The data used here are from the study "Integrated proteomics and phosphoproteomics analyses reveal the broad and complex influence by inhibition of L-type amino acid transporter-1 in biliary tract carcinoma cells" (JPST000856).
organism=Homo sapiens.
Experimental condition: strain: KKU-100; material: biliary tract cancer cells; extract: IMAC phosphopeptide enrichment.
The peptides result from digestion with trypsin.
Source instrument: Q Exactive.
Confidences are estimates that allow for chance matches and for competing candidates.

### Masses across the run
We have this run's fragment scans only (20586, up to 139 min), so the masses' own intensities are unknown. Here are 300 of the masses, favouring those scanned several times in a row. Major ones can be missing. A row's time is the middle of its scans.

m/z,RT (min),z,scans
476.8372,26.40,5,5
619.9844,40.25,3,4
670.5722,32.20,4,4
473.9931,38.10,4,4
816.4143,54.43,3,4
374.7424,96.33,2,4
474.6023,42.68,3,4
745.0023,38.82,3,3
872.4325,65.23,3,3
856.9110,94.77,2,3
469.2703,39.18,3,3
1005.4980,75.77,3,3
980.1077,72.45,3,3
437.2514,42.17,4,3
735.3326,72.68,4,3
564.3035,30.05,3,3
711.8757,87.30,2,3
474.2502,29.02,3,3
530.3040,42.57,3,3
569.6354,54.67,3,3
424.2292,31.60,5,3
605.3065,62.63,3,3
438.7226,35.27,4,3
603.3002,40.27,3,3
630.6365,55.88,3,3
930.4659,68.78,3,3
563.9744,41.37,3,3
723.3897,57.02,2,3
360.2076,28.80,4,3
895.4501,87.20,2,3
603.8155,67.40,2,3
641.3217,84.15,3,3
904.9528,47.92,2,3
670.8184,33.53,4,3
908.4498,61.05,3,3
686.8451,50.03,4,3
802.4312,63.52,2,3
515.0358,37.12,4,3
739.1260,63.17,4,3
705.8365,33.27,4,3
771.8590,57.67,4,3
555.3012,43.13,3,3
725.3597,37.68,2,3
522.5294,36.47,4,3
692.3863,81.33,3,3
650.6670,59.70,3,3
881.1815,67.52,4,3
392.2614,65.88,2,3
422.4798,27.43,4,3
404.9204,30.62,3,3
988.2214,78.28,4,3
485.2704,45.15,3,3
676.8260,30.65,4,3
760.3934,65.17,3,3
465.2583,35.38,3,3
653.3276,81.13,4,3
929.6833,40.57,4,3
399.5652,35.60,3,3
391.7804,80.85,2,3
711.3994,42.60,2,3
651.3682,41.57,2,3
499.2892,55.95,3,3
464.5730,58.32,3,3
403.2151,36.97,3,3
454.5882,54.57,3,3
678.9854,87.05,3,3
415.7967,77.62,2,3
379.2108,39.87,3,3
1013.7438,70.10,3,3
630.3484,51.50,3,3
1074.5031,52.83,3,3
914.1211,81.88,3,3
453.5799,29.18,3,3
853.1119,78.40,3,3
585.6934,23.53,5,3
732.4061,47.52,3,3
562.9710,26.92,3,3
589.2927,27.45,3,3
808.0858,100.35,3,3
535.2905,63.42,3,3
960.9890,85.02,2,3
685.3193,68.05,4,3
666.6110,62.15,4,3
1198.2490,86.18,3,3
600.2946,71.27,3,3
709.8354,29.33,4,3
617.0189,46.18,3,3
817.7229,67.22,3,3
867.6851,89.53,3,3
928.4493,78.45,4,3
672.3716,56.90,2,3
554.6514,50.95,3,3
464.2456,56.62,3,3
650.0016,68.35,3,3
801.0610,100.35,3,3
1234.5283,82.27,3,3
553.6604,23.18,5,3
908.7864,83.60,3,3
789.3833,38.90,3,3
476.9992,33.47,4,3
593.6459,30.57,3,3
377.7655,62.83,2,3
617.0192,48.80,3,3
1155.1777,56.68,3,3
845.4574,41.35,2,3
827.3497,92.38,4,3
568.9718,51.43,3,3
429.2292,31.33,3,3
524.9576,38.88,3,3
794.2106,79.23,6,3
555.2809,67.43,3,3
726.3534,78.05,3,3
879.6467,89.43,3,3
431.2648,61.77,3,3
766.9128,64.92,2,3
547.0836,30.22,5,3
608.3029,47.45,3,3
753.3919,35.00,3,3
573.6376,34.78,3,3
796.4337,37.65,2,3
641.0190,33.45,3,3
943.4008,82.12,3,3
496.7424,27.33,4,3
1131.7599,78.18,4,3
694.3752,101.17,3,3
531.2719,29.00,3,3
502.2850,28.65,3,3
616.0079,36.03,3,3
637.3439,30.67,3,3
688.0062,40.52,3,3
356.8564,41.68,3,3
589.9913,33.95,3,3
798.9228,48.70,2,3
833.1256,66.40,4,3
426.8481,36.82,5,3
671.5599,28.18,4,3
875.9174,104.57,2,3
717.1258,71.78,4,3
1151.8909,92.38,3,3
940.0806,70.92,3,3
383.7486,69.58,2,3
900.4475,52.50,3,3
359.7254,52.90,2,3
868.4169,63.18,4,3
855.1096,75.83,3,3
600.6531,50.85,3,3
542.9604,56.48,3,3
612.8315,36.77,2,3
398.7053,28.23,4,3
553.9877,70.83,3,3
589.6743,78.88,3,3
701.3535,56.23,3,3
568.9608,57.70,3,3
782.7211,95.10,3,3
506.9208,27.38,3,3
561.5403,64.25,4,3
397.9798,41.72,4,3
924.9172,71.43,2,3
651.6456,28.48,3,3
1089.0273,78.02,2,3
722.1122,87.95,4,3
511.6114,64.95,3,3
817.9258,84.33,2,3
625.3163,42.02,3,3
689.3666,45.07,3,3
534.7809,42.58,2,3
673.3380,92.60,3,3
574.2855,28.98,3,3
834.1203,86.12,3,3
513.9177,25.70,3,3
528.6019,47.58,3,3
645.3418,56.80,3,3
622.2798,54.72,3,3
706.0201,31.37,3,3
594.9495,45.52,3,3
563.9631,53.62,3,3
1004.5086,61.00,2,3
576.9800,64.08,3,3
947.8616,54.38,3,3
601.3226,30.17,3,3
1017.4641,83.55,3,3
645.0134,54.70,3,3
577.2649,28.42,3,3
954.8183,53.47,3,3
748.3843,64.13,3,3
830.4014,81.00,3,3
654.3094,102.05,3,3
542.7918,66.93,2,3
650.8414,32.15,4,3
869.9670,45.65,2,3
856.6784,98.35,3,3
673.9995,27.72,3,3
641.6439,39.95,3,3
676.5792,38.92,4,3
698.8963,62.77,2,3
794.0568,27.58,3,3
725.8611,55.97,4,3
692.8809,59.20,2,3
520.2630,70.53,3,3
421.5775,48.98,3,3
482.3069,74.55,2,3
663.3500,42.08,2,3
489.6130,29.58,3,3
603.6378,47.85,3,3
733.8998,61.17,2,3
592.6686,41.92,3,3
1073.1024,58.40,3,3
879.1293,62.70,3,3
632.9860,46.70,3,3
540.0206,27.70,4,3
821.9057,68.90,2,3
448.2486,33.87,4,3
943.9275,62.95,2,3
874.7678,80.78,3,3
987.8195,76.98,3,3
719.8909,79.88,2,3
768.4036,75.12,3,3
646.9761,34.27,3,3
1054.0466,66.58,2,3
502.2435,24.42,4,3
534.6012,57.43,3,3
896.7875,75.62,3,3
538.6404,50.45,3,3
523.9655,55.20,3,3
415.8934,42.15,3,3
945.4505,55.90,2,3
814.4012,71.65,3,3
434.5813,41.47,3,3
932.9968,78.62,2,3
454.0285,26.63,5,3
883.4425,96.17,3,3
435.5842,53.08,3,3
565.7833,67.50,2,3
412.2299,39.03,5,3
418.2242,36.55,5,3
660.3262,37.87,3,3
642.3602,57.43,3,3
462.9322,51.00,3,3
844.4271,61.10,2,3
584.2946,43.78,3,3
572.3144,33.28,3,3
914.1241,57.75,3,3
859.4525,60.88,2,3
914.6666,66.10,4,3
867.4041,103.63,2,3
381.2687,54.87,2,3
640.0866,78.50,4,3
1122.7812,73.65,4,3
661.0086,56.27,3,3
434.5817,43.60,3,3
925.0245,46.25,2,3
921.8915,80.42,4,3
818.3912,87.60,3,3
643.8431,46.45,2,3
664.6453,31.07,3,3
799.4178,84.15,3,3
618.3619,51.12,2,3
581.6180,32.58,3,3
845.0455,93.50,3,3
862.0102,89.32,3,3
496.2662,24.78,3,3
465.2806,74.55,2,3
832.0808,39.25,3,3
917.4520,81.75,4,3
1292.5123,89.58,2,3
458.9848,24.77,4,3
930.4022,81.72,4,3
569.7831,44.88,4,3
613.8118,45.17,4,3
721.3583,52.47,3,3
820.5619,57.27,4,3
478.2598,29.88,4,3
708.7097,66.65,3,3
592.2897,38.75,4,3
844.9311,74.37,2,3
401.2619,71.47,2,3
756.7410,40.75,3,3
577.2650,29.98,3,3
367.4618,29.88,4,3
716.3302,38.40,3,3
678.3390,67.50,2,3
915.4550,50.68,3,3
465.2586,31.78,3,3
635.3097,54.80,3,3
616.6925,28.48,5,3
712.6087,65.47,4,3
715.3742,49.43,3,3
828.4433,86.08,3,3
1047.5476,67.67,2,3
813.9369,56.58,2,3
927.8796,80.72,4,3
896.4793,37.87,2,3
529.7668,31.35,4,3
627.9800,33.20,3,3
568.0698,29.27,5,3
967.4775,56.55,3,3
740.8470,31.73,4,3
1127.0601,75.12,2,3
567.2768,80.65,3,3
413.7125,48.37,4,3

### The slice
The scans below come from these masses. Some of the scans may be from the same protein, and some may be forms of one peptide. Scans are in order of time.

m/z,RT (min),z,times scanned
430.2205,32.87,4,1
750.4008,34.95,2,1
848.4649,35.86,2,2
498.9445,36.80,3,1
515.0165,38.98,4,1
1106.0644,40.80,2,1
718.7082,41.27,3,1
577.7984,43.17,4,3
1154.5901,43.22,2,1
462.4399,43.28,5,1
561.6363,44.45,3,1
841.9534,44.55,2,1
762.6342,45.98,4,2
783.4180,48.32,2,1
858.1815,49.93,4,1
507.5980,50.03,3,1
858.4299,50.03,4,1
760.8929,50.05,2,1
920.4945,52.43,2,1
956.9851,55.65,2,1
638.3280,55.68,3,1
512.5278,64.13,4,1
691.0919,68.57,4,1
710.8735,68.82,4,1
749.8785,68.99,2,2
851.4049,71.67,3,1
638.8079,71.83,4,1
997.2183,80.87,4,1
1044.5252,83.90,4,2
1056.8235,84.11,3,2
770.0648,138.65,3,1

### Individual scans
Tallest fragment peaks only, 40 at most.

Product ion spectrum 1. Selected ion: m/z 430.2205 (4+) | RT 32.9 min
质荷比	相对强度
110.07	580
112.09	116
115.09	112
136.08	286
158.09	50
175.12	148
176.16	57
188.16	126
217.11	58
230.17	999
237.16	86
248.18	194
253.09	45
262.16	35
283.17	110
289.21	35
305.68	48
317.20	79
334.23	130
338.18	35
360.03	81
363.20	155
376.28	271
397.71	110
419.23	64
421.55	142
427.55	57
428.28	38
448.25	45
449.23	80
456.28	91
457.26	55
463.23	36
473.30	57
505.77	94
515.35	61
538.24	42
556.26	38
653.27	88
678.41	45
Hits:
1) [TMT6plex]-SRHDS[Phospho]MYRK[TMT6plex] | 99%
Ion assignments: 110.07 [H immonium] | 112.09 [R-17 immonium] | 136.08 [Y immonium] | 230.17 [intact tag] | 237.16 [b2^2+] | 253.09 [internal HD] | 289.21 [a1] | 305.68 [b3^2+] | 317.20 [b1] | 363.20 [b4^2+] | 376.28 [y1] | 397.71 [b5-98^2+] | 448.25 [y5-98^2+] | 456.28 [b2-17] | 463.23 [b6-98^2+] | 473.30 [b2] | 505.77 [y6-98^2+] | 515.35 [y2-17] | 678.41 [y3-17]

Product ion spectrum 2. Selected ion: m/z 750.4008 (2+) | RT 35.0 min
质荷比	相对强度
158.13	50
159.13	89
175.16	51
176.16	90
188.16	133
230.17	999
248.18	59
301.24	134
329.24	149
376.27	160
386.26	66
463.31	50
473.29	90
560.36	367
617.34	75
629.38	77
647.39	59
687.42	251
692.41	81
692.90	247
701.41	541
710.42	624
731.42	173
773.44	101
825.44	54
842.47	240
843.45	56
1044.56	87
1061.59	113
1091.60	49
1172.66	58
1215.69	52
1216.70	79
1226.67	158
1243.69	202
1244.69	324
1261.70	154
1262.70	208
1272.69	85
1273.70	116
Hits:
1) [TMT6plex]-VGSSGRS[Phospho]PSK[TMT6plex] | 98%
Ion assignments: 230.17 [intact tag] | 301.24 [a1] | 329.24 [b1] | 376.27 [y1] | 386.26 [b2] | 463.31 [y2] | 473.29 [b3] | 560.36 [y3] | 617.34 [b5] | 629.38 [y4-98] | 701.41 [p-98^2+] | 773.44 [b6] | 842.47 [b7-98]

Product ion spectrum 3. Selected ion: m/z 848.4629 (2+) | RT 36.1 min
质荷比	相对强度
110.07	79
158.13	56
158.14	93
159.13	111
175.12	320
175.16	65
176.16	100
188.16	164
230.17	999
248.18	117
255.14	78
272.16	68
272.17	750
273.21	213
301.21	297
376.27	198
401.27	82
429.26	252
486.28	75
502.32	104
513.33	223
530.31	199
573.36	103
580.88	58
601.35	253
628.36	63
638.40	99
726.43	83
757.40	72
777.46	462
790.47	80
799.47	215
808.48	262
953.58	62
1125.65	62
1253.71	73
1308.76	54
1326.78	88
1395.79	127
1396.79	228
Hits:
1) [TMT6plex]-AQTAPTK[TMT6plex]TS[Phospho]PR | 85%
2) [TMT6plex]-AQTAPT[Phospho]K[TMT6plex]TSPR | 10%
Localization is not certain.
Ion assignments (top candidate): 175.12 [y1] | 230.17 [intact tag] | 255.14 [y2-17] | 272.17 [y2] | 273.21 [a1] | 301.21 [b1] | 401.27 [a2] | 429.26 [b2] | 502.32 [a3] | 530.31 [b3] | 573.36 [a4] | 601.35 [b4] | 799.47 [p-98^2+] | 1326.78 [b9-98]

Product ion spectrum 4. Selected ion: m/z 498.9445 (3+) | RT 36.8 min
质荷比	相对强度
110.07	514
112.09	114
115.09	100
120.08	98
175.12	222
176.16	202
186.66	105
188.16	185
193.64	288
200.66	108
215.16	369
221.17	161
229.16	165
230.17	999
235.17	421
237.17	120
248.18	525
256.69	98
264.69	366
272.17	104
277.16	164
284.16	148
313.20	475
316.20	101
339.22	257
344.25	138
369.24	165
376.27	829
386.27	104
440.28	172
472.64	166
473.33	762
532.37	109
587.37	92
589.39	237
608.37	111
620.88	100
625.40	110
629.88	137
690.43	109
Hits:
1) [TMT6plex]-RAVS[Phospho]PSNPK[TMT6plex] at M+1 | 80%
Ion assignments: 112.09 [R-17 immonium] | 193.64 [b1^2+] | 229.16 [b2^2+] | 230.17 [intact tag] | 237.17 [y2^2+] | 313.20 [b4-98^2+] | 376.27 [y1] | 386.27 [b1] | 440.28 [b2-17] | 473.33 [y2] | 587.37 [y3] | 625.40 [b4-98]

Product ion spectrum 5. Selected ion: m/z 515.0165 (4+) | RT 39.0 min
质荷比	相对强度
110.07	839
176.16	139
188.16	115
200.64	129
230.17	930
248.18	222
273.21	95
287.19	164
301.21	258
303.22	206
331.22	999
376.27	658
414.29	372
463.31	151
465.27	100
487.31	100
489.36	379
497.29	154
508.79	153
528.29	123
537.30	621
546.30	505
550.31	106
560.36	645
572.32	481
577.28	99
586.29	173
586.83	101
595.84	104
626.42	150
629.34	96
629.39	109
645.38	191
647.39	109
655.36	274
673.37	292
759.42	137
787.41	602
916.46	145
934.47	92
Against scan 2, this peptide measures about 557.25 Da heavier. Shared peaks include that scan's y1, y2 and y3.
Hits:
1) [TMT6plex]-TPSGTNVGSSGRS[Phospho]PSK[TMT6plex] | 55%
2) [TMT6plex]-TPSGTNVGSS[Phospho]GRSPSK[TMT6plex] | 35%
3) [TMT6plex]-TPSGTNVGS[Phospho]SGRSPSK[TMT6plex] | 5%
Localization is not certain.
Ion assignments (top candidate): 230.17 [intact tag] | 303.22 [a1] | 331.22 [b1] | 376.27 [y1] | 463.31 [y2] | 465.27 [y7-98^2+] | 487.31 [a3] | 497.29 [b3-18] | 508.79 [y8-98^2+] | 537.30 [y9-98^2+] | 560.36 [y3] | 572.32 [b4] | 577.28 [y9-18^2+] | 586.29 [y9^2+] | 586.83 [y10-98^2+] | 645.38 [a5] | 655.36 [b5-18] | 673.37 [b5] | 759.42 [a6] | 787.41 [b6]

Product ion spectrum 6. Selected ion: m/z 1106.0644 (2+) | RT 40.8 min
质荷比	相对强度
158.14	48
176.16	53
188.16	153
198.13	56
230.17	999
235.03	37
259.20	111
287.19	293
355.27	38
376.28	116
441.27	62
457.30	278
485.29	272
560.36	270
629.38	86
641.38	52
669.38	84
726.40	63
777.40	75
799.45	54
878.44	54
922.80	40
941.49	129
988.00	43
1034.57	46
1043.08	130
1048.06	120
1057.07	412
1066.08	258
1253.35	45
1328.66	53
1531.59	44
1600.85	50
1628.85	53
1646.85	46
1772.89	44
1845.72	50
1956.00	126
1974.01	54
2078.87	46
Compared with scan 2, this peptide measures about 711.33 Da heavier. Shared peaks include that scan's y1 and y3. Moved by the same mass: that scan's b5 to 1328.66 (b13 here).
Hits:
1) [TMT6plex]-GPTPSGTNVGSSGRS[Phospho]PSK[TMT6plex] | 95%
Ion assignments: 230.17 [intact tag] | 259.20 [a1] | 287.19 [b1] | 376.28 [y1] | 457.30 [a3] | 485.29 [b3] | 560.36 [y3] | 629.38 [y4-98] | 641.38 [a5] | 669.38 [b5] | 726.40 [b6] | 777.40 [b15-98^2+] | 941.49 [b8] | 1057.07 [p-98^2+] | 1328.66 [b13] | 1628.85 [y15-98]

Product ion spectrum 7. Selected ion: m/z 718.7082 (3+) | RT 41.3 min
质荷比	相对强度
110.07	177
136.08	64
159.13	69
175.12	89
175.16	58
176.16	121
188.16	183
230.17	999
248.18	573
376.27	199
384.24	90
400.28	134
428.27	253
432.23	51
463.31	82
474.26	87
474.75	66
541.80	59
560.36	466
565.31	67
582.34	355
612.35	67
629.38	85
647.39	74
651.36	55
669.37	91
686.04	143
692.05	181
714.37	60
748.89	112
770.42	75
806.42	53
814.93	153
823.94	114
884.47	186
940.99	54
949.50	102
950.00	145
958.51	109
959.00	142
Compared with scan 6, the neutral mass is about 57.01 Da lighter. Recurring here: that scan's y1 and y3. Shifted by that mass: that scan's b3 to 428.27 (b2 here), b5 to 612.35 (b4 here), b6 to 669.37 (b5 here), b8 to 884.47 (b7 here).
Hits:
1) [TMT6plex]-PTPSGTNVGSSGRS[Phospho]PSK[TMT6plex] | 75%
2) [TMT6plex]-PTPSGTNVGSS[Phospho]GRSPSK[TMT6plex] | 10%
3) [TMT6plex]-PTPSGTNVGS[Phospho]SGRSPSK[TMT6plex] | 10%
Localization is not certain.
Ion assignments (top candidate): 230.17 [intact tag] | 376.27 [y1] | 400.28 [a2] | 428.27 [b2] | 463.31 [y2] | 560.36 [y3] | 612.35 [b4] | 629.38 [y4-98] | 669.37 [b5] | 686.04 [p-98^3+] | 714.37 [b13^2+] | 748.89 [b14-98^2+] | 770.42 [b6] | 814.93 [y15-98^2+] | 884.47 [b7]

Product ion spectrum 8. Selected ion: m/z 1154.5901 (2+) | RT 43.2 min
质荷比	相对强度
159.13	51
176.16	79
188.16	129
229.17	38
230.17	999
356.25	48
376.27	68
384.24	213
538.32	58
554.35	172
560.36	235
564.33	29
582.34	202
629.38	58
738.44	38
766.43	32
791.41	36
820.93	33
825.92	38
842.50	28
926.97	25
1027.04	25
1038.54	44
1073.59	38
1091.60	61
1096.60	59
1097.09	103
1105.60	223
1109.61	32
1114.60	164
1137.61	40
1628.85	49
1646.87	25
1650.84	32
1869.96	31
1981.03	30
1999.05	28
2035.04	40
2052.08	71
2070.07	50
Against scan 6, the neutral mass is about 97.05 Da heavier. Shared peaks include that scan's y1 and y3. Shifted by that mass: that scan's b1 to 384.24 (b2 here), b3 to 582.34 (b4 here), b5 to 766.43 (b6 here), b8 to 1038.54 (b9 here).
Hits:
1) [TMT6plex]-PGPTPSGTNVGSSGRS[Phospho]PSK[TMT6plex] | 99%
Ion assignments: 230.17 [intact tag] | 356.25 [a2] | 376.27 [y1] | 384.24 [b2] | 554.35 [a4] | 560.36 [y3] | 564.33 [b4-18] | 582.34 [b4] | 629.38 [y4-98] | 738.44 [a6] | 766.43 [b6] | 791.41 [b15^2+] | 825.92 [b16-98^2+] | 842.50 [y6-98] | 1038.54 [b9] | 1073.59 [y9-98] | 1105.60 [p-98^2+] | 1109.61 [a10] | 1137.61 [b10] | 1628.85 [y15-98] | 1650.84 [b16-98]

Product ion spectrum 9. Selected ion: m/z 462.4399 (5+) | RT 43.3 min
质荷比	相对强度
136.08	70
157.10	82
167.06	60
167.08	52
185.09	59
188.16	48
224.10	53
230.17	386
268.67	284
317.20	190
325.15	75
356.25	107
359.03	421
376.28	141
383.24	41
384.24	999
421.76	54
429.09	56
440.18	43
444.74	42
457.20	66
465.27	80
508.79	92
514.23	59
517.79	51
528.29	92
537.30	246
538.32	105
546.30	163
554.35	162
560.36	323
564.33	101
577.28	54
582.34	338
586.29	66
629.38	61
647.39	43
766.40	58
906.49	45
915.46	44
Hits:
1) [TMT6plex]-PGPTPSGTNVGSSGRS[Phospho]PSK[TMT6plex] | 45%
2) [TMT6plex]-PGPTPSGTNVGSS[Phospho]GRSPSK[TMT6plex] | 40%
3) [TMT6plex]-PGPTPSGTNVGS[Phospho]SGRSPSK[TMT6plex] | 5%
Localization is not certain.
Ion assignments (top candidate): 157.10 [internal VG] | 167.08 [internal PS-18] | 185.09 [internal PS] | 230.17 [intact tag] | 356.25 [a2] | 376.28 [y1] | 384.24 [b2] | 421.76 [y6-98^2+] | 457.20 [internal PSGTN] | 465.27 [y7-98^2+] | 508.79 [y8-98^2+] | 537.30 [y9-98^2+] | 554.35 [a4] | 560.36 [y3] | 564.33 [b4-18] | 577.28 [y9-18^2+] | 582.34 [b4] | 586.29 [y9^2+] | 629.38 [y4-98] | 766.40 [y14-98^2+] | 906.49 [b8-18]

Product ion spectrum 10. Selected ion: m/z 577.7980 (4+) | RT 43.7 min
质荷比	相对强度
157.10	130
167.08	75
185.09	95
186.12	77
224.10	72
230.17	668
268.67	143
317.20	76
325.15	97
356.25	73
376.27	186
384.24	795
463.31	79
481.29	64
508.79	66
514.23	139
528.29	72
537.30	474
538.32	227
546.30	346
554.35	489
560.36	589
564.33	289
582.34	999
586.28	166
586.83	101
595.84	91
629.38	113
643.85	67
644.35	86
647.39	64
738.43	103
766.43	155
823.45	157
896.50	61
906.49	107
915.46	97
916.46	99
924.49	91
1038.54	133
Hits:
1) [TMT6plex]-PGPTPSGTNVGS[Phospho]SGRSPSK[TMT6plex] | 45%
2) [TMT6plex]-PGPTPSGTNVGSS[Phospho]GRSPSK[TMT6plex] | 30%
3) [TMT6plex]-PGPTPSGTNVGSSGRS[Phospho]PSK[TMT6plex] | 25%
Localization is not certain.
Ion assignments (top candidate): 157.10 [internal VG] | 167.08 [internal PS-18] | 185.09 [internal PS] | 230.17 [intact tag] | 356.25 [a2] | 376.27 [y1] | 384.24 [b2] | 463.31 [y2] | 481.29 [b3] | 508.79 [y8-98^2+] | 537.30 [y9-98^2+] | 554.35 [a4] | 560.36 [y3] | 564.33 [b4-18] | 582.34 [b4] | 586.28 [y9^2+] | 586.83 [y10-98^2+] | 629.38 [y4-18] | 643.85 [y11-98^2+] | 644.35 [y11-98^2+ isotope] | 647.39 [y4] | 738.43 [a6] | 766.43 [b6] | 823.45 [b7] | 896.50 [a8] | 906.49 [b8-18] | 924.49 [b8] | 1038.54 [b9]

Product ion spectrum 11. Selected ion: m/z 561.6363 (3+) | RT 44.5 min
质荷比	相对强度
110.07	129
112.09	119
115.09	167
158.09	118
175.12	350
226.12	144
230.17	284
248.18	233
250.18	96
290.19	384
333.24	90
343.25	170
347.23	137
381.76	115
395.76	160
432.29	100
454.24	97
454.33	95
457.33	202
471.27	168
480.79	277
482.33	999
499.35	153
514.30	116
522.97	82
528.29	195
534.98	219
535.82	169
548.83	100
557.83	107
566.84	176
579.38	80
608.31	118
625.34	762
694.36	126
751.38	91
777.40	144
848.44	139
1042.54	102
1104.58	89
Hits:
1) [TMT6plex]-LRPPPTS[Phospho]PGPQAR | 98%
Ion assignments: 112.09 [R-17 immonium] | 158.09 [y1-17] | 175.12 [y1] | 226.12 [internal PQ] | 230.17 [intact tag] | 250.18 [b2^2+] | 290.19 [b3-17^2+] | 343.25 [b1] | 347.23 [b4^2+] | 395.76 [b5^2+] | 454.24 [y4-17] | 471.27 [y4] | 480.79 [b7-98^2+] | 482.33 [b2-17] | 499.35 [b2] | 528.29 [y5] | 557.83 [b9-98^2+] | 579.38 [b3-17] | 608.31 [y6-17] | 625.34 [y6] | 694.36 [y7-98]

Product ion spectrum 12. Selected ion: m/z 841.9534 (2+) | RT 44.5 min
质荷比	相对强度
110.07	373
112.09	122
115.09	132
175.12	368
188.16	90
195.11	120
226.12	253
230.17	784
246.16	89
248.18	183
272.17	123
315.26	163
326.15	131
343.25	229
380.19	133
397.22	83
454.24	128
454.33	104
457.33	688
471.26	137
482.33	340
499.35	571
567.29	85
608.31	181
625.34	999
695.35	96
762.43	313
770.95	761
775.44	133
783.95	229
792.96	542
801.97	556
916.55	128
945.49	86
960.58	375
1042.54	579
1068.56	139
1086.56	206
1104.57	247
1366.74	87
Same neutral mass as scan 11, in a different charge state and at about the same time. The peaks in common include scan 11's b1, b2, y1, y4 and y6.
Hits:
1) [TMT6plex]-LRPPPTS[Phospho]PGPQAR | 95%
2) [TMT6plex]-LRPPPT[Phospho]SPGPQAR | 5%
Localization is not certain.
Ion assignments (top candidate): 112.09 [R-17 immonium] | 175.12 [y1] | 230.17 [intact tag] | 246.16 [y2] | 315.26 [a1] | 343.25 [b1] | 380.19 [internal PGPQ] | 454.24 [y4-17] | 471.26 [y4] | 482.33 [b2-17] | 499.35 [b2] | 608.31 [y6-17] | 625.34 [y6] | 792.96 [p-98^2+] | 960.58 [b7-98] | 1086.56 [y11-98]

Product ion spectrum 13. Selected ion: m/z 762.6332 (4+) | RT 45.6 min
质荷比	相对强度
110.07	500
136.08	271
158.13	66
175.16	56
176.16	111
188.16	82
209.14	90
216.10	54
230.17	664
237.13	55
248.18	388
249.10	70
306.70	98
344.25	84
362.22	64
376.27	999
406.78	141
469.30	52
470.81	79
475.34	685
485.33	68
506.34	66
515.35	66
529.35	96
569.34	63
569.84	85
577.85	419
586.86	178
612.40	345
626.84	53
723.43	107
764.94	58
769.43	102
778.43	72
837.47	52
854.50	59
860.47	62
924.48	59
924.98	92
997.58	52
Hits:
1) [TMT6plex]-RK[TMT6plex]S[Phospho]QVN[Deamidated]GEAGSYEM[Oxidation]TNQHVK[TMT6plex] | 90%
Ion assignments: 110.07 [H immonium] | 136.08 [Y immonium] | 209.14 [internal HV-28] | 216.10 [internal TN] | 230.17 [intact tag] | 237.13 [internal HV] | 306.70 [y3^2+] | 362.22 [y4-17^2+] | 376.27 [y1] | 406.78 [b3-98^2+] | 470.81 [b4-98^2+] | 475.34 [y2] | 577.85 [b6-98^2+] | 612.40 [y3] | 626.84 [b6^2+] | 723.43 [y4-17] | 778.43 [b11-98^2+] | 837.47 [y5-17] | 854.50 [y5] | 924.48 [b13-98^2+] | 924.98 [b13-98^2+ isotope]

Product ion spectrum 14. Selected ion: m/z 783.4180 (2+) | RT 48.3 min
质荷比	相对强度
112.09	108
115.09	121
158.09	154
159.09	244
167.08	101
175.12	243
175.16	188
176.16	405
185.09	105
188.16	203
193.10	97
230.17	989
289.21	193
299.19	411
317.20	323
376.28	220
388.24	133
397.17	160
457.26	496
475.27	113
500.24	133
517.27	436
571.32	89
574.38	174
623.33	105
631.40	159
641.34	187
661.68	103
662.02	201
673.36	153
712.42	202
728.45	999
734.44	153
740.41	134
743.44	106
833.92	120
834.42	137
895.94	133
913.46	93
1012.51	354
Hits:
1) [TMT6plex]-SASPS[Phospho]VPGPTK[TMT6plex] | 65%
2) [TMT6plex]-SAS[Phospho]PSVPGPTK[TMT6plex] | 30%
Localization is not certain.
Ion assignments (top candidate): 230.17 [intact tag] | 289.21 [a1] | 317.20 [b1] | 376.28 [y1] | 388.24 [b2] | 457.26 [b3-18] | 475.27 [b3] | 574.38 [y3] | 631.40 [y4] | 641.34 [b5-98] | 728.45 [y5] | 734.44 [p-98^2+] | 740.41 [b6-98]

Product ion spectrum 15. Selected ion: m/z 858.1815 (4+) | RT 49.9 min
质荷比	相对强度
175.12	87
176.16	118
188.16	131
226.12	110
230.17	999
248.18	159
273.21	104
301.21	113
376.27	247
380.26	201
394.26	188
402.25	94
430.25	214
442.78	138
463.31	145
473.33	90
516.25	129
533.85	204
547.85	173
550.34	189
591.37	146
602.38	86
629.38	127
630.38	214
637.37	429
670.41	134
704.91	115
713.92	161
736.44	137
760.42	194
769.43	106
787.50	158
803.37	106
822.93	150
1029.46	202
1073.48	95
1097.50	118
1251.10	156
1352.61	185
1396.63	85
Hits:
1) [TMT6plex]-AEK[TMT6plex]PPLSASSPQQRPPEPETGES[Phospho]AGTSR | 30%
2) [TMT6plex]-AEK[TMT6plex]PPLSASSPQQRPPEPET[Phospho]GESAGTSR | 20%
3) [TMT6plex]-AEK[TMT6plex]PPLSASSPQQRPPEPETGESAGTS[Phospho]R | 20%
4) [TMT6plex]-AEK[TMT6plex]PPLSASSPQQRPPEPETGESAGT[Phospho]SR | 15%
Localization is not certain.
Ion assignments (top candidate): 175.12 [y1] | 230.17 [intact tag] | 273.21 [a1] | 301.21 [b1] | 394.26 [b3^2+] | 402.25 [a2] | 430.25 [b2] | 442.78 [b4^2+] | 547.85 [b6^2+] | 591.37 [b7^2+] | 670.41 [b9^2+] | 704.91 [b10-18^2+] | 713.92 [b10^2+] | 787.50 [b3] | 1073.48 [y11-98] | 1396.63 [y14-98]

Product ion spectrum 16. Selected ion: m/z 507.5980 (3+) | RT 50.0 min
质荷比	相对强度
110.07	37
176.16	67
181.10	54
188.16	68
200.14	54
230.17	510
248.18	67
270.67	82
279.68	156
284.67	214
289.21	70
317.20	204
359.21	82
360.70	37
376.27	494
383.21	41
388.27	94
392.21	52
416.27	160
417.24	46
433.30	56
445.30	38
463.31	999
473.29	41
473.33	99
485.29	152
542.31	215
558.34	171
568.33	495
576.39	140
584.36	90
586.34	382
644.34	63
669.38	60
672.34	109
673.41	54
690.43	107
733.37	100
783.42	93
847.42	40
Hits:
1) [TMT6plex]-SVS[Phospho]TM[Oxidation]NLSK[TMT6plex] | 90%
2) [TMT6plex]-SVST[Phospho]M[Oxidation]NLSK[TMT6plex] | 10%
Localization is not certain.
Ion assignments (top candidate): 230.17 [intact tag] | 289.21 [a1] | 317.20 [b1] | 376.27 [y1] | 388.27 [a2] | 416.27 [b2] | 445.30 [y2-18] | 463.31 [y2] | 485.29 [b3-98] | 576.39 [y3] | 586.34 [b4-98] | 673.41 [y4-17] | 690.43 [y4] | 733.37 [b5-98] | 847.42 [b6-98]

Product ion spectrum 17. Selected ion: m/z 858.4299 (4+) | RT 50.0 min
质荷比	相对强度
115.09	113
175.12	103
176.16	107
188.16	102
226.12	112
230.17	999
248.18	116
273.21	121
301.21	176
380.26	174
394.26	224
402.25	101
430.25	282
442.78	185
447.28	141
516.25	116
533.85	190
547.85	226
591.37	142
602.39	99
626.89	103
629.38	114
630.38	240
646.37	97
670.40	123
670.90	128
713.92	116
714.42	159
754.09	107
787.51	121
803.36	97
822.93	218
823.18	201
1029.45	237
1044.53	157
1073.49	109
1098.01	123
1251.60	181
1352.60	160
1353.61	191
Hits:
1) [TMT6plex]-AEK[TMT6plex]PPLSASSPQQRPPEPETGES[Phospho]AGTSR at M+1 | 30%
2) [TMT6plex]-AEK[TMT6plex]PPLSASSPQQRPPEPET[Phospho]GESAGTSR at M+1 | 20%
3) [TMT6plex]-AEK[TMT6plex]PPLSASSPQQRPPEPETGESAGTS[Phospho]R at M+1 | 20%
4) [TMT6plex]-AEK[TMT6plex]PPLSASSPQQRPPEPETGESAGT[Phospho]SR at M+1 | 15%
Localization is not certain.
Ion assignments (top candidate): 175.12 [y1] | 230.17 [intact tag] | 273.21 [a1] | 301.21 [b1] | 394.26 [b3^2+] | 402.25 [a2] | 430.25 [b2] | 442.78 [b4^2+] | 547.85 [b6^2+] | 591.37 [b7^2+] | 626.89 [b8^2+] | 670.40 [b9^2+] | 670.90 [b9^2+ isotope] | 713.92 [b10^2+] | 714.42 [b10^2+ isotope] | 787.51 [b3] | 1073.49 [y11-98]

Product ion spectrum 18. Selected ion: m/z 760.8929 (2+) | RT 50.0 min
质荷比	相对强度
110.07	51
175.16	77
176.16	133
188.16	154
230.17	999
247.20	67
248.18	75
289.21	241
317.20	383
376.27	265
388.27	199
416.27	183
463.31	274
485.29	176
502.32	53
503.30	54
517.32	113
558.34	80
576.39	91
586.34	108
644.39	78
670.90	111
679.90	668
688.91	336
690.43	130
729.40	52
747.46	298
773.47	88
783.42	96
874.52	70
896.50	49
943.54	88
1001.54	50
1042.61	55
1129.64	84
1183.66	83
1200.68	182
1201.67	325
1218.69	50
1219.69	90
The same neutral mass as scan 16, at another charge and at about the same time. A modification may sit on another residue here, which would move the fragments between the two sites. Recurring here: scan 16's b1, b2, y1, y2, y3 and y4.
Hits:
1) [TMT6plex]-SVST[Phospho]M[Oxidation]NLSK[TMT6plex] | 75%
2) [TMT6plex]-SVS[Phospho]TM[Oxidation]NLSK[TMT6plex] | 25%
Localization is not certain.
Ion assignments (top candidate): 230.17 [intact tag] | 289.21 [a1] | 317.20 [b1] | 376.27 [y1] | 388.27 [a2] | 416.27 [b2] | 463.31 [y2] | 485.29 [b3-18] | 503.30 [b3] | 576.39 [y3] | 586.34 [b4-98] | 690.43 [y4] | 773.47 [y5-64]

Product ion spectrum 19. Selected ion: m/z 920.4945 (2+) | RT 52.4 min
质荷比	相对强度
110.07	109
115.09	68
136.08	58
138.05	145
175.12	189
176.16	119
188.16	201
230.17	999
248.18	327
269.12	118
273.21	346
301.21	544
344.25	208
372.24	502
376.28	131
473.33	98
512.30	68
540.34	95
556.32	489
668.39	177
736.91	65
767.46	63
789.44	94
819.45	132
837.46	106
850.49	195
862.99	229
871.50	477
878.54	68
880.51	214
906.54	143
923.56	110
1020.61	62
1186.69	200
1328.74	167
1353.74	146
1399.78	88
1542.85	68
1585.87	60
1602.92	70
Hits:
1) [TMT6plex]-AAPAQVRPPS[Phospho]PGNIR | 99%
Ion assignments: 175.12 [y1] | 230.17 [intact tag] | 269.12 [internal PGN] | 273.21 [a1] | 301.21 [b1] | 344.25 [a2] | 372.24 [b2] | 540.34 [b4] | 556.32 [y5] | 668.39 [b5] | 767.46 [b6] | 819.45 [y8-98] | 871.50 [p-98^2+] | 906.54 [b7-17] | 923.56 [b7] | 1020.61 [b8] | 1186.69 [b10-98]

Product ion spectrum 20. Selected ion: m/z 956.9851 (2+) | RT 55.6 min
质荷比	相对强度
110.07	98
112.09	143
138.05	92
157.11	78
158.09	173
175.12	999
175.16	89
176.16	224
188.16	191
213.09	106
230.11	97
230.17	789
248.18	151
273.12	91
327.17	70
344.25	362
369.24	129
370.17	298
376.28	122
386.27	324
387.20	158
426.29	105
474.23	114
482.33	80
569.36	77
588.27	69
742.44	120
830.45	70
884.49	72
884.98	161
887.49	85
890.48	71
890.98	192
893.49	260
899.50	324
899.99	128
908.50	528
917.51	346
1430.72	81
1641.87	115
Hits:
1) [TMT6plex]-RLSSS[Phospho]SATLLNSPDR | 30%
2) [TMT6plex]-RLSSSSAT[Phospho]LLNSPDR | 20%
3) [TMT6plex]-RLSS[Phospho]SSATLLNSPDR | 15%
4) [TMT6plex]-RLSSSS[Phospho]ATLLNSPDR | 15%
Localization is not certain.
Ion assignments (top candidate): 112.09 [R-17 immonium] | 157.11 [y1-18] | 158.09 [y1-17] | 175.12 [y1] | 230.17 [intact tag] | 273.12 [y2-17] | 370.17 [y3-17] | 386.27 [b1] | 387.20 [y3] | 474.23 [y4] | 482.33 [b2-17] | 569.36 [b3-17] | 588.27 [y5] | 742.44 [b5-98]

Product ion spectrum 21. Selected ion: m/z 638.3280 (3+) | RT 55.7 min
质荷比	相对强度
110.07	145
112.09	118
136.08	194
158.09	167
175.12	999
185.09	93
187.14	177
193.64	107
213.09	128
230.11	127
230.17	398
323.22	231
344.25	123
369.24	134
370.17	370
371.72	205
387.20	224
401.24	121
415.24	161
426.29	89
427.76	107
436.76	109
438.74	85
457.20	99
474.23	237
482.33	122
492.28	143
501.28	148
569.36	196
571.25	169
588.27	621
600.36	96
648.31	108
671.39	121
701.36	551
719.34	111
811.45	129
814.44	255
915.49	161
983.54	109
Hits:
1) [TMT6plex]-RLSSS[Phospho]SATLLNSPDR | 55%
2) [TMT6plex]-RLSS[Phospho]SSATLLNSPDR | 30%
3) [TMT6plex]-RLS[Phospho]SSSATLLNSPDR | 10%
4) [TMT6plex]-RLSSSS[Phospho]ATLLNSPDR | 5%
Localization is not certain.
Ion assignments (top candidate): 112.09 [R-17 immonium] | 158.09 [y1-17] | 175.12 [y1] | 185.09 [internal SP] | 193.64 [b1^2+] | 213.09 [internal PD] | 230.17 [intact tag] | 370.17 [y3-17] | 371.72 [b5-98^2+] | 387.20 [y3] | 415.24 [b6-98^2+] | 457.20 [y4-17] | 474.23 [y4] | 482.33 [b2-17] | 501.28 [b8-98^2+] | 569.36 [b3-17] | 571.25 [y5-17] | 588.27 [y5] | 671.39 [b11-98^2+] | 701.36 [y6] | 814.44 [y7] | 915.49 [y8]

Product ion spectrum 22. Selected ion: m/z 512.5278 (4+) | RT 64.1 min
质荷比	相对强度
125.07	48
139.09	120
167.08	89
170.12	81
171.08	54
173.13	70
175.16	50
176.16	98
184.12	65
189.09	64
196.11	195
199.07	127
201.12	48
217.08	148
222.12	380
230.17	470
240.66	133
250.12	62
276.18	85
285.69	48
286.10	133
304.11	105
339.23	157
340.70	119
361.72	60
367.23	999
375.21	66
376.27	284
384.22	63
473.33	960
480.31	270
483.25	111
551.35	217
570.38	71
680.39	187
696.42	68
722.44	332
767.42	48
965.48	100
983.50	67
Hits:
1) [TMT6plex]-HLAESESLLTS[Phospho]PPK[TMT6plex] | 70%
2) [TMT6plex]-HLAESESLLT[Phospho]SPPK[TMT6plex] | 15%
3) [TMT6plex]-HLAESES[Phospho]LLTSPPK[TMT6plex] | 15%
Localization is not certain.
Ion assignments (top candidate): 173.13 [internal SL-28] | 184.12 [b1^2+] | 189.09 [internal ES-28] | 199.07 [internal ES-18] | 201.12 [internal SL] | 217.08 [internal ES] | 230.17 [intact tag] | 240.66 [b2^2+] | 276.18 [b3^2+] | 285.69 [y3^2+] | 286.10 [internal SES-18] | 304.11 [internal SES] | 339.23 [a1] | 340.70 [b4^2+] | 367.23 [b1] | 375.21 [b5-18^2+] | 376.27 [y1] | 384.22 [b5^2+] | 473.33 [y2] | 480.31 [b2] | 483.25 [b7-18^2+] | 551.35 [b3] | 570.38 [y3] | 680.39 [b4] | 767.42 [b5] | 965.48 [b7-18] | 983.50 [b7]

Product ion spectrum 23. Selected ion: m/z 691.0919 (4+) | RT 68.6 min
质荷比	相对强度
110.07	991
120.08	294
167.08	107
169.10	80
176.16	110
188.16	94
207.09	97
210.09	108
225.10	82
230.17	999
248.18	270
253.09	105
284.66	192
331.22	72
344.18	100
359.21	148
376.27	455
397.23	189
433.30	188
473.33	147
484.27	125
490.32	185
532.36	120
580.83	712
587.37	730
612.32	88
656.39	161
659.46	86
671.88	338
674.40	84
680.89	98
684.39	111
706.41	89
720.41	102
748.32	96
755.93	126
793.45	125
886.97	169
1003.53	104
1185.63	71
Hits:
1) [TMT6plex]-ELSK[TMT6plex]EDLS[Phospho]PAFDHS[Phospho]PNK[TMT6plex] | 98%
Ion assignments: 110.07 [H immonium] | 120.08 [F immonium] | 169.10 [internal PA] | 225.10 [internal DH-28] | 230.17 [intact tag] | 253.09 [internal DH] | 331.22 [a1] | 359.21 [b1] | 376.27 [y1] | 397.23 [y5-98^2+] | 490.32 [y2] | 580.83 [b6^2+] | 587.37 [y3] | 612.32 [y9-98^2+] | 656.39 [y4-98] | 671.88 [b8-98^2+] | 720.41 [b9-98^2+] | 755.93 [b10-98^2+] | 793.45 [y5-98] | 886.97 [b12-98^2+]

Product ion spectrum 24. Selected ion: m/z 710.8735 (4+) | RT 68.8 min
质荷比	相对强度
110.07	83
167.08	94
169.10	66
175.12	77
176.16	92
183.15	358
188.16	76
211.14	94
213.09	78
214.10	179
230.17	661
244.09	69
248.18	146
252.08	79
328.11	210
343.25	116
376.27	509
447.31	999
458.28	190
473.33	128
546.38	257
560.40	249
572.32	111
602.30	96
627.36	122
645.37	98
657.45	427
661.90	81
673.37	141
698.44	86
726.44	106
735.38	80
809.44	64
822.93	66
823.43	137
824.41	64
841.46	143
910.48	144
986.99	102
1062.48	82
Hits:
1) [TMT6plex]-LDNTPAS[Phospho]PPRSPAEPNDIPIAK[TMT6plex] at M+2 | 50%
2) [TMT6plex]-LDNTPASPPRS[Phospho]PAEPNDIPIAK[TMT6plex] at M+2 | 30%
3) [TMT6plex]-LDNTPAS[Phospho]PPRSPAEPN[Deamidated]DIPIAK[TMT6plex] at M+1 | 15%
Ion assignments (top candidate): 169.10 [internal PA] | 183.15 [internal IP-28] | 211.14 [internal IP] | 230.17 [intact tag] | 343.25 [b1] | 376.27 [y1] | 447.31 [y2] | 458.28 [b2] | 560.40 [y3] | 572.32 [b3] | 645.37 [a4] | 657.45 [y4] | 673.37 [b4] | 822.93 [b14-98^2+] | 823.43 [b14-98^2+ isotope] | 841.46 [b6] | 910.48 [b7-98]

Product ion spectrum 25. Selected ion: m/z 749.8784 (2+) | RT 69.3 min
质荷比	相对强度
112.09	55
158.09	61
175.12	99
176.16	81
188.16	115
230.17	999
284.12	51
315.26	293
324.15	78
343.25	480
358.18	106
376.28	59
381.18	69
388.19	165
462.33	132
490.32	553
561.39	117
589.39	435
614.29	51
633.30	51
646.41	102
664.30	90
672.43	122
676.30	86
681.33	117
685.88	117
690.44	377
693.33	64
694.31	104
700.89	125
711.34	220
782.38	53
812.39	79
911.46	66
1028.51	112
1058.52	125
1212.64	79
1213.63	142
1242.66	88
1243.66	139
Hits:
1) [TMT6plex]-LFVTPPEGSS[Phospho]R | 50%
2) [TMT6plex]-LFVTPPEGS[Phospho]SR | 50%
Localization is not certain.
Ion assignments (top candidate): 112.09 [R-17 immonium] | 158.09 [y1-17] | 175.12 [y1] | 230.17 [intact tag] | 284.12 [internal PEG] | 315.26 [a1] | 324.15 [internal PPE] | 343.25 [b1] | 381.18 [internal PPEG] | 388.19 [y4-98] | 462.33 [a2] | 490.32 [b2] | 561.39 [a3] | 589.39 [b3] | 614.29 [y6-98] | 672.43 [b4-18] | 690.44 [b4] | 700.89 [p-98^2+] | 711.34 [y7-98] | 812.39 [y8-98] | 911.46 [y9-98] | 1058.52 [y10-98]

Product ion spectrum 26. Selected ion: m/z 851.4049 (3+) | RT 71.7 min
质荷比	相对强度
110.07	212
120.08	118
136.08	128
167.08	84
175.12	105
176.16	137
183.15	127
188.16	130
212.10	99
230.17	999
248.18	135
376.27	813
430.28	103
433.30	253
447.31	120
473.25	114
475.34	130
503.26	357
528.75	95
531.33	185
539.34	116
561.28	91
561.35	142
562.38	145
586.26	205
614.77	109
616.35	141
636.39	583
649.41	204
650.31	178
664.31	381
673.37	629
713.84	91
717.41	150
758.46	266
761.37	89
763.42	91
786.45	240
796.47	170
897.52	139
Hits:
1) [TMT6plex]-AGDRNS[Phospho]EDDGVVMTFSSVK[TMT6plex] | 99%
Ion assignments: 120.08 [F immonium] | 230.17 [intact tag] | 376.27 [y1] | 473.25 [b3] | 475.34 [y2] | 528.75 [b8-98^2+] | 562.38 [y3] | 586.26 [b9-98^2+] | 614.77 [b10-98^2+] | 713.84 [b12-98^2+] | 796.47 [y5] | 897.52 [y6]

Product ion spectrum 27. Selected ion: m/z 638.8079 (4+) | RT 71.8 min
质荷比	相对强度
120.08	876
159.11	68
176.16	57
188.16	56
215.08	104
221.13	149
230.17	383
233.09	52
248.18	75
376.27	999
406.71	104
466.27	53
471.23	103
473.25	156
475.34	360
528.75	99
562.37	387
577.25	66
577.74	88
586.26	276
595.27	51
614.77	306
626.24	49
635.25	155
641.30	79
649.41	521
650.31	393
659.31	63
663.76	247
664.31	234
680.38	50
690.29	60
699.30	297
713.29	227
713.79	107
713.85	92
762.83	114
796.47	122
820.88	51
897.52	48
Same neutral mass as scan 26, in a different charge state and at about the same time. The peaks in common include scan 26's b3, y1, y2, y3, y5 and y6.
Hits:
1) [TMT6plex]-AGDRNS[Phospho]EDDGVVMTFSSVK[TMT6plex] | 99%
Ion assignments: 120.08 [F immonium] | 215.08 [internal MT-18] | 230.17 [intact tag] | 233.09 [internal MT] | 376.27 [y1] | 406.71 [b6-98^2+] | 471.23 [b7-98^2+] | 473.25 [b3] | 475.34 [y2] | 528.75 [b8-98^2+] | 562.37 [y3] | 577.74 [b8^2+] | 586.26 [b9-98^2+] | 614.77 [b10-98^2+] | 626.24 [b9-18^2+] | 635.25 [b9^2+] | 649.41 [y4] | 663.76 [b10^2+] | 664.31 [b11-98^2+] | 713.29 [b11^2+] | 762.83 [b12^2+] | 796.47 [y5] | 897.52 [y6]

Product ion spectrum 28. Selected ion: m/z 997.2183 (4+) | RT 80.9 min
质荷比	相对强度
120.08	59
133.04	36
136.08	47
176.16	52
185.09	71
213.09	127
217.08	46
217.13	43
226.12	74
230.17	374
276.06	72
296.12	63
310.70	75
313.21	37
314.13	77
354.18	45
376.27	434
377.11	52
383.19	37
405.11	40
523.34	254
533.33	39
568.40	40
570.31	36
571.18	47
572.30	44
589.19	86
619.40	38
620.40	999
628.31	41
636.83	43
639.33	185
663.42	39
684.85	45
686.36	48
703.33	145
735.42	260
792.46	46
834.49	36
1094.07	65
Hits:
1) [TMT6plex]-M[Oxidation]QES[Phospho]PK[TMT6plex]LPQQSYNFDPDTC[Carbamidomethyl]DESVDPFK[TMT6plex] | 90%
Ion assignments: 120.08 [F immonium] | 133.04 [C(cam) immonium] | 136.08 [Y immonium] | 185.09 [internal DP-28] | 213.09 [internal DP] | 217.08 [internal DT] | 226.12 [internal PQ] | 230.17 [intact tag] | 276.06 [internal C[Carbamidomethyl]D] | 296.12 [internal PDT-18] | 310.70 [y3^2+] | 314.13 [internal PDT] | 354.18 [internal PQQ] | 376.27 [y1] | 377.11 [internal DTC[Carbamidomethyl]] | 405.11 [internal C[Carbamidomethyl]DE] | 523.34 [y2] | 568.40 [internal PK[TMT6plex]L] | 570.31 [b3-64] | 589.19 [internal PDTC[Carbamidomethyl]D] | 620.40 [y3] | 628.31 [b6^2+] | 684.85 [b7^2+] | 703.33 [b4-98] | 735.42 [y4] | 834.49 [y5]

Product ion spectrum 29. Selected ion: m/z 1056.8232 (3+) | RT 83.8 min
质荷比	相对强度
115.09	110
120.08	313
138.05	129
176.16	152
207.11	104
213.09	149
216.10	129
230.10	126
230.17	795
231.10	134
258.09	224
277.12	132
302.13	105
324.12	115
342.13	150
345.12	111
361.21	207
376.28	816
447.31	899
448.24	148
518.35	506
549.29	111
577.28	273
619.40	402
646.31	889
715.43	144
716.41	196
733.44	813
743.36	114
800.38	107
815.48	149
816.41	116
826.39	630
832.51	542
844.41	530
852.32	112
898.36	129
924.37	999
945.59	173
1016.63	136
Hits:
1) [TMT6plex]-MSES[Phospho]PTPC[Carbamidomethyl]SGSSFEETEALVNTAAK[TMT6plex] | 98%
Ion assignments: 120.08 [F immonium] | 213.09 [internal ET-18] | 216.10 [internal NT] | 230.10 [internal PC[Carbamidomethyl]-28] | 230.17 [intact tag] | 231.10 [internal ET] | 258.09 [internal PC[Carbamidomethyl]] | 277.12 [internal FE] | 302.13 [internal TEA] | 345.12 [internal PC[Carbamidomethyl]S] | 361.21 [b1] | 376.28 [y1] | 447.31 [y2] | 448.24 [b2] | 518.35 [y3] | 549.29 [a3] | 577.28 [b3] | 619.40 [y4] | 646.31 [b4-98] | 715.43 [y5-18] | 716.41 [y5-17] | 733.44 [y5] | 743.36 [b5-98] | 815.48 [y6-17] | 832.51 [y6] | 844.41 [b6-98] | 924.37 [b6-18] | 945.59 [y7] | 1016.63 [y8]

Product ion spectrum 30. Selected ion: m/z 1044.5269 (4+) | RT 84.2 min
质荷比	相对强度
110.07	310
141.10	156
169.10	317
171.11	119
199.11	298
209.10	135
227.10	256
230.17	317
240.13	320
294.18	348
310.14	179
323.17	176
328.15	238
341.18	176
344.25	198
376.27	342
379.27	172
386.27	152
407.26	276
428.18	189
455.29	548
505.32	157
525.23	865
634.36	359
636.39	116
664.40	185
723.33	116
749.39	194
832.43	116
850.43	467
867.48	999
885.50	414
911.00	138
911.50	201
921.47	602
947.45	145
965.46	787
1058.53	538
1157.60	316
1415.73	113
Hits:
1) [TMT6plex]-RS[Phospho]PLSDPPSQDPTPAATPETPPVISAVVHATDEEK[TMT6plex] | 70%
2) [TMT6plex]-RSPLSDPPSQDPTPAATPET[Phospho]PPVISAVVHATDEEK[TMT6plex] | 5%
3) [TMT6plex]-RSPLSDPPSQDPT[Phospho]PAATPETPPVISAVVHATDEEK[TMT6plex] | 5%
4) [TMT6plex]-RSPLSDPPSQDPTPAAT[Phospho]PETPPVISAVVHATDEEK[TMT6plex] | 5%
Localization is not certain.
Ion assignments (top candidate): 110.07 [H immonium] | 141.10 [internal PA-28] | 169.10 [internal PA] | 171.11 [internal AV] | 199.11 [internal PT] | 209.10 [internal HA] | 227.10 [internal PE] | 230.17 [intact tag] | 240.13 [internal PAA] | 294.18 [internal PPV] | 310.14 [internal DPP] | 328.15 [internal TPE] | 341.18 [internal TPAA] | 376.27 [y1] | 386.27 [b1] | 407.26 [internal PPVI] | 428.18 [internal PSQD] | 455.29 [b2-98] | 505.32 [y2] | 525.23 [internal PPSQD] | 634.36 [y3] | 749.39 [y4] | 832.43 [b5-18] | 850.43 [b5] | 867.48 [b6-98] | 911.00 [y15^2+] | 911.50 [y15^2+ isotope] | 921.47 [y6] | 947.45 [b6-18] | 965.46 [b6] | 1058.53 [y7] | 1157.60 [y8]

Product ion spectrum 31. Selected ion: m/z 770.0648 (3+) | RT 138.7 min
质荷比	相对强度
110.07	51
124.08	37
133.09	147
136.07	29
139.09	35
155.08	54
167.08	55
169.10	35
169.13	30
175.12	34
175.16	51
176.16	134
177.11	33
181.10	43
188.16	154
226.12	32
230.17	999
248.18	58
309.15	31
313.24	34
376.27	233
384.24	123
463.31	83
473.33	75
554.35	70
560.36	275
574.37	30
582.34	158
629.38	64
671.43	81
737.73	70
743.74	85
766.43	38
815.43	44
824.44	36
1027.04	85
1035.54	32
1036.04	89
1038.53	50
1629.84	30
The same neutral mass as scan 8, at another charge, but 95 min later. Shared peaks include that scan's b2, b4, b6, b9, y1 and y3.
Hits:
1) [TMT6plex]-PGPTPSGTNVGSSGRS[Phospho]PSK[TMT6plex] | 80%
Ion assignments: 230.17 [intact tag] | 376.27 [y1] | 384.24 [b2] | 463.31 [y2] | 554.35 [a4] | 560.36 [y3] | 582.34 [b4] | 629.38 [y4-98] | 766.43 [b6] | 1038.53 [b9]

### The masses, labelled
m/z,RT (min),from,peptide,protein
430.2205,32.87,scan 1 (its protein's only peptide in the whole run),[TMT6plex]-SRHDS[Phospho]MYRK[TMT6plex],DCUN1D4 (rests on one peptide)
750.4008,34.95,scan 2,[TMT6plex]-VGSSGRS[Phospho]PSK[TMT6plex],SEC61B
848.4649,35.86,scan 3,[TMT6plex]-AQTAPTK[TMT6plex]TS[Phospho]PR (site uncertain),TRIP12
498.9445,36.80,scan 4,[TMT6plex]-RAVS[Phospho]PSNPK[TMT6plex] at M+1 (uncertain),"MAP7, if the peptide is right"
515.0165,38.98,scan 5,[TMT6plex]-TPSGTNVGSSGRS[Phospho]PSK[TMT6plex] (site uncertain),SEC61B
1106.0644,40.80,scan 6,[TMT6plex]-GPTPSGTNVGSSGRS[Phospho]PSK[TMT6plex],SEC61B
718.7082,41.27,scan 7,[TMT6plex]-PTPSGTNVGSSGRS[Phospho]PSK[TMT6plex] (site uncertain),SEC61B
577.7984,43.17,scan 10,[TMT6plex]-PGPTPSGTNVGS[Phospho]SGRSPSK[TMT6plex] (site uncertain),SEC61B
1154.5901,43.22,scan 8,[TMT6plex]-PGPTPSGTNVGSSGRS[Phospho]PSK[TMT6plex],SEC61B
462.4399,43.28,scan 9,[TMT6plex]-PGPTPSGTNVGSSGRS[Phospho]PSK[TMT6plex] (site uncertain),SEC61B
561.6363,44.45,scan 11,[TMT6plex]-LRPPPTS[Phospho]PGPQAR,TSC22D4
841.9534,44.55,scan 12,[TMT6plex]-LRPPPTS[Phospho]PGPQAR (site uncertain),TSC22D4
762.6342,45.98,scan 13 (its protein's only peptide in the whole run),[TMT6plex]-RK[TMT6plex]S[Phospho]QVN[Deamidated]GEAGSYEM[Oxidation]TNQHVK[TMT6plex],CTDSPL2 (rests on one peptide)
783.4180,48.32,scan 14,[TMT6plex]-SASPS[Phospho]VPGPTK[TMT6plex] (site uncertain),KMT2A
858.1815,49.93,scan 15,[TMT6plex]-AEK[TMT6plex]PPLSASSPQQRPPEPETGES[Phospho]AGTSR (site uncertain),TSC22D4
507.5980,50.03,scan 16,[TMT6plex]-SVS[Phospho]TM[Oxidation]NLSK[TMT6plex] (site uncertain),MAP7
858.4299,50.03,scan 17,[TMT6plex]-AEK[TMT6plex]PPLSASSPQQRPPEPETGES[Phospho]AGTSR at M+1 (site uncertain),TSC22D4
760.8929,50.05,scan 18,[TMT6plex]-SVST[Phospho]M[Oxidation]NLSK[TMT6plex] (site uncertain),MAP7
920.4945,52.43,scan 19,[TMT6plex]-AAPAQVRPPS[Phospho]PGNIR,MAP7
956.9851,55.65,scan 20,[TMT6plex]-RLSSS[Phospho]SATLLNSPDR (site uncertain),MAP7
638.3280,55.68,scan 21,[TMT6plex]-RLSSS[Phospho]SATLLNSPDR (site uncertain),MAP7
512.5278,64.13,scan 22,[TMT6plex]-HLAESESLLTS[Phospho]PPK[TMT6plex] (site uncertain),TRIP12
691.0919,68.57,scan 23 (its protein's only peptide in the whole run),[TMT6plex]-ELSK[TMT6plex]EDLS[Phospho]PAFDHS[Phospho]PNK[TMT6plex],PTPN2 (rests on one peptide)
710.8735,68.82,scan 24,[TMT6plex]-LDNTPAS[Phospho]PPRSPAEPNDIPIAK[TMT6plex] at M+2 (modification uncertain),TACC2
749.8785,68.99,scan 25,[TMT6plex]-LFVTPPEGSS[Phospho]R (site uncertain),MAP7
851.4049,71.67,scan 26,[TMT6plex]-AGDRNS[Phospho]EDDGVVMTFSSVK[TMT6plex],AATF
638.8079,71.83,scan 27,[TMT6plex]-AGDRNS[Phospho]EDDGVVMTFSSVK[TMT6plex],AATF
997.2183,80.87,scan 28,[TMT6plex]-M[Oxidation]QES[Phospho]PK[TMT6plex]LPQQSYNFDPDTC[Carbamidomethyl]DESVDPFK[TMT6plex],TACC2
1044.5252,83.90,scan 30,[TMT6plex]-RS[Phospho]PLSDPPSQDPTPAATPETPPVISAVVHATDEEK[TMT6plex] (site uncertain),TACC2
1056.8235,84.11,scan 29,[TMT6plex]-MSES[Phospho]PTPC[Carbamidomethyl]SGSSFEETEALVNTAAK[TMT6plex],TACC2
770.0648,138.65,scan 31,[TMT6plex]-PGPTPSGTNVGSSGRS[Phospho]PSK[TMT6plex] (uncertain),"SEC61B, if the peptide is right"

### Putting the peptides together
- Scans 2, 5, 6, 7, 8, 9 and 10: 5 peptides of Protein transport protein Sec61 subunit beta (SEC61B, P60468). These scans cover residues 2-20 of its 96 residues. Scan 31 may belong here too.
- Scans 3 and 22: 2 peptides of E3 ubiquitin-protein ligase TRIP12 (TRIP12, Q14669). These scans cover residues 932-945 and 1419-1429 of its 1992 residues.
- Scans 11, 12, 15 and 17: 2 peptides of TSC22 domain family protein 4 (TSC22D4, Q9Y3Q8). These scans cover residues 152-164 and 181-208 of its 395 residues.
- Scans 16, 18, 19, 20, 21 and 25: 4 peptides of Ensconsin (MAP7, Q14244). These scans cover residues 181-189, 198-212, 274-284 and 356-370 of its 749 residues. Scan 4 may belong here too.
- Scans 24, 28, 29 and 30: 4 peptides of Transforming acidic coiled-coil-containing protein 2 (TACC2, O95359). These scans cover residues 2311-2332, 2356-2382, 2439-2473 and 2566-2590 of its 2948 residues.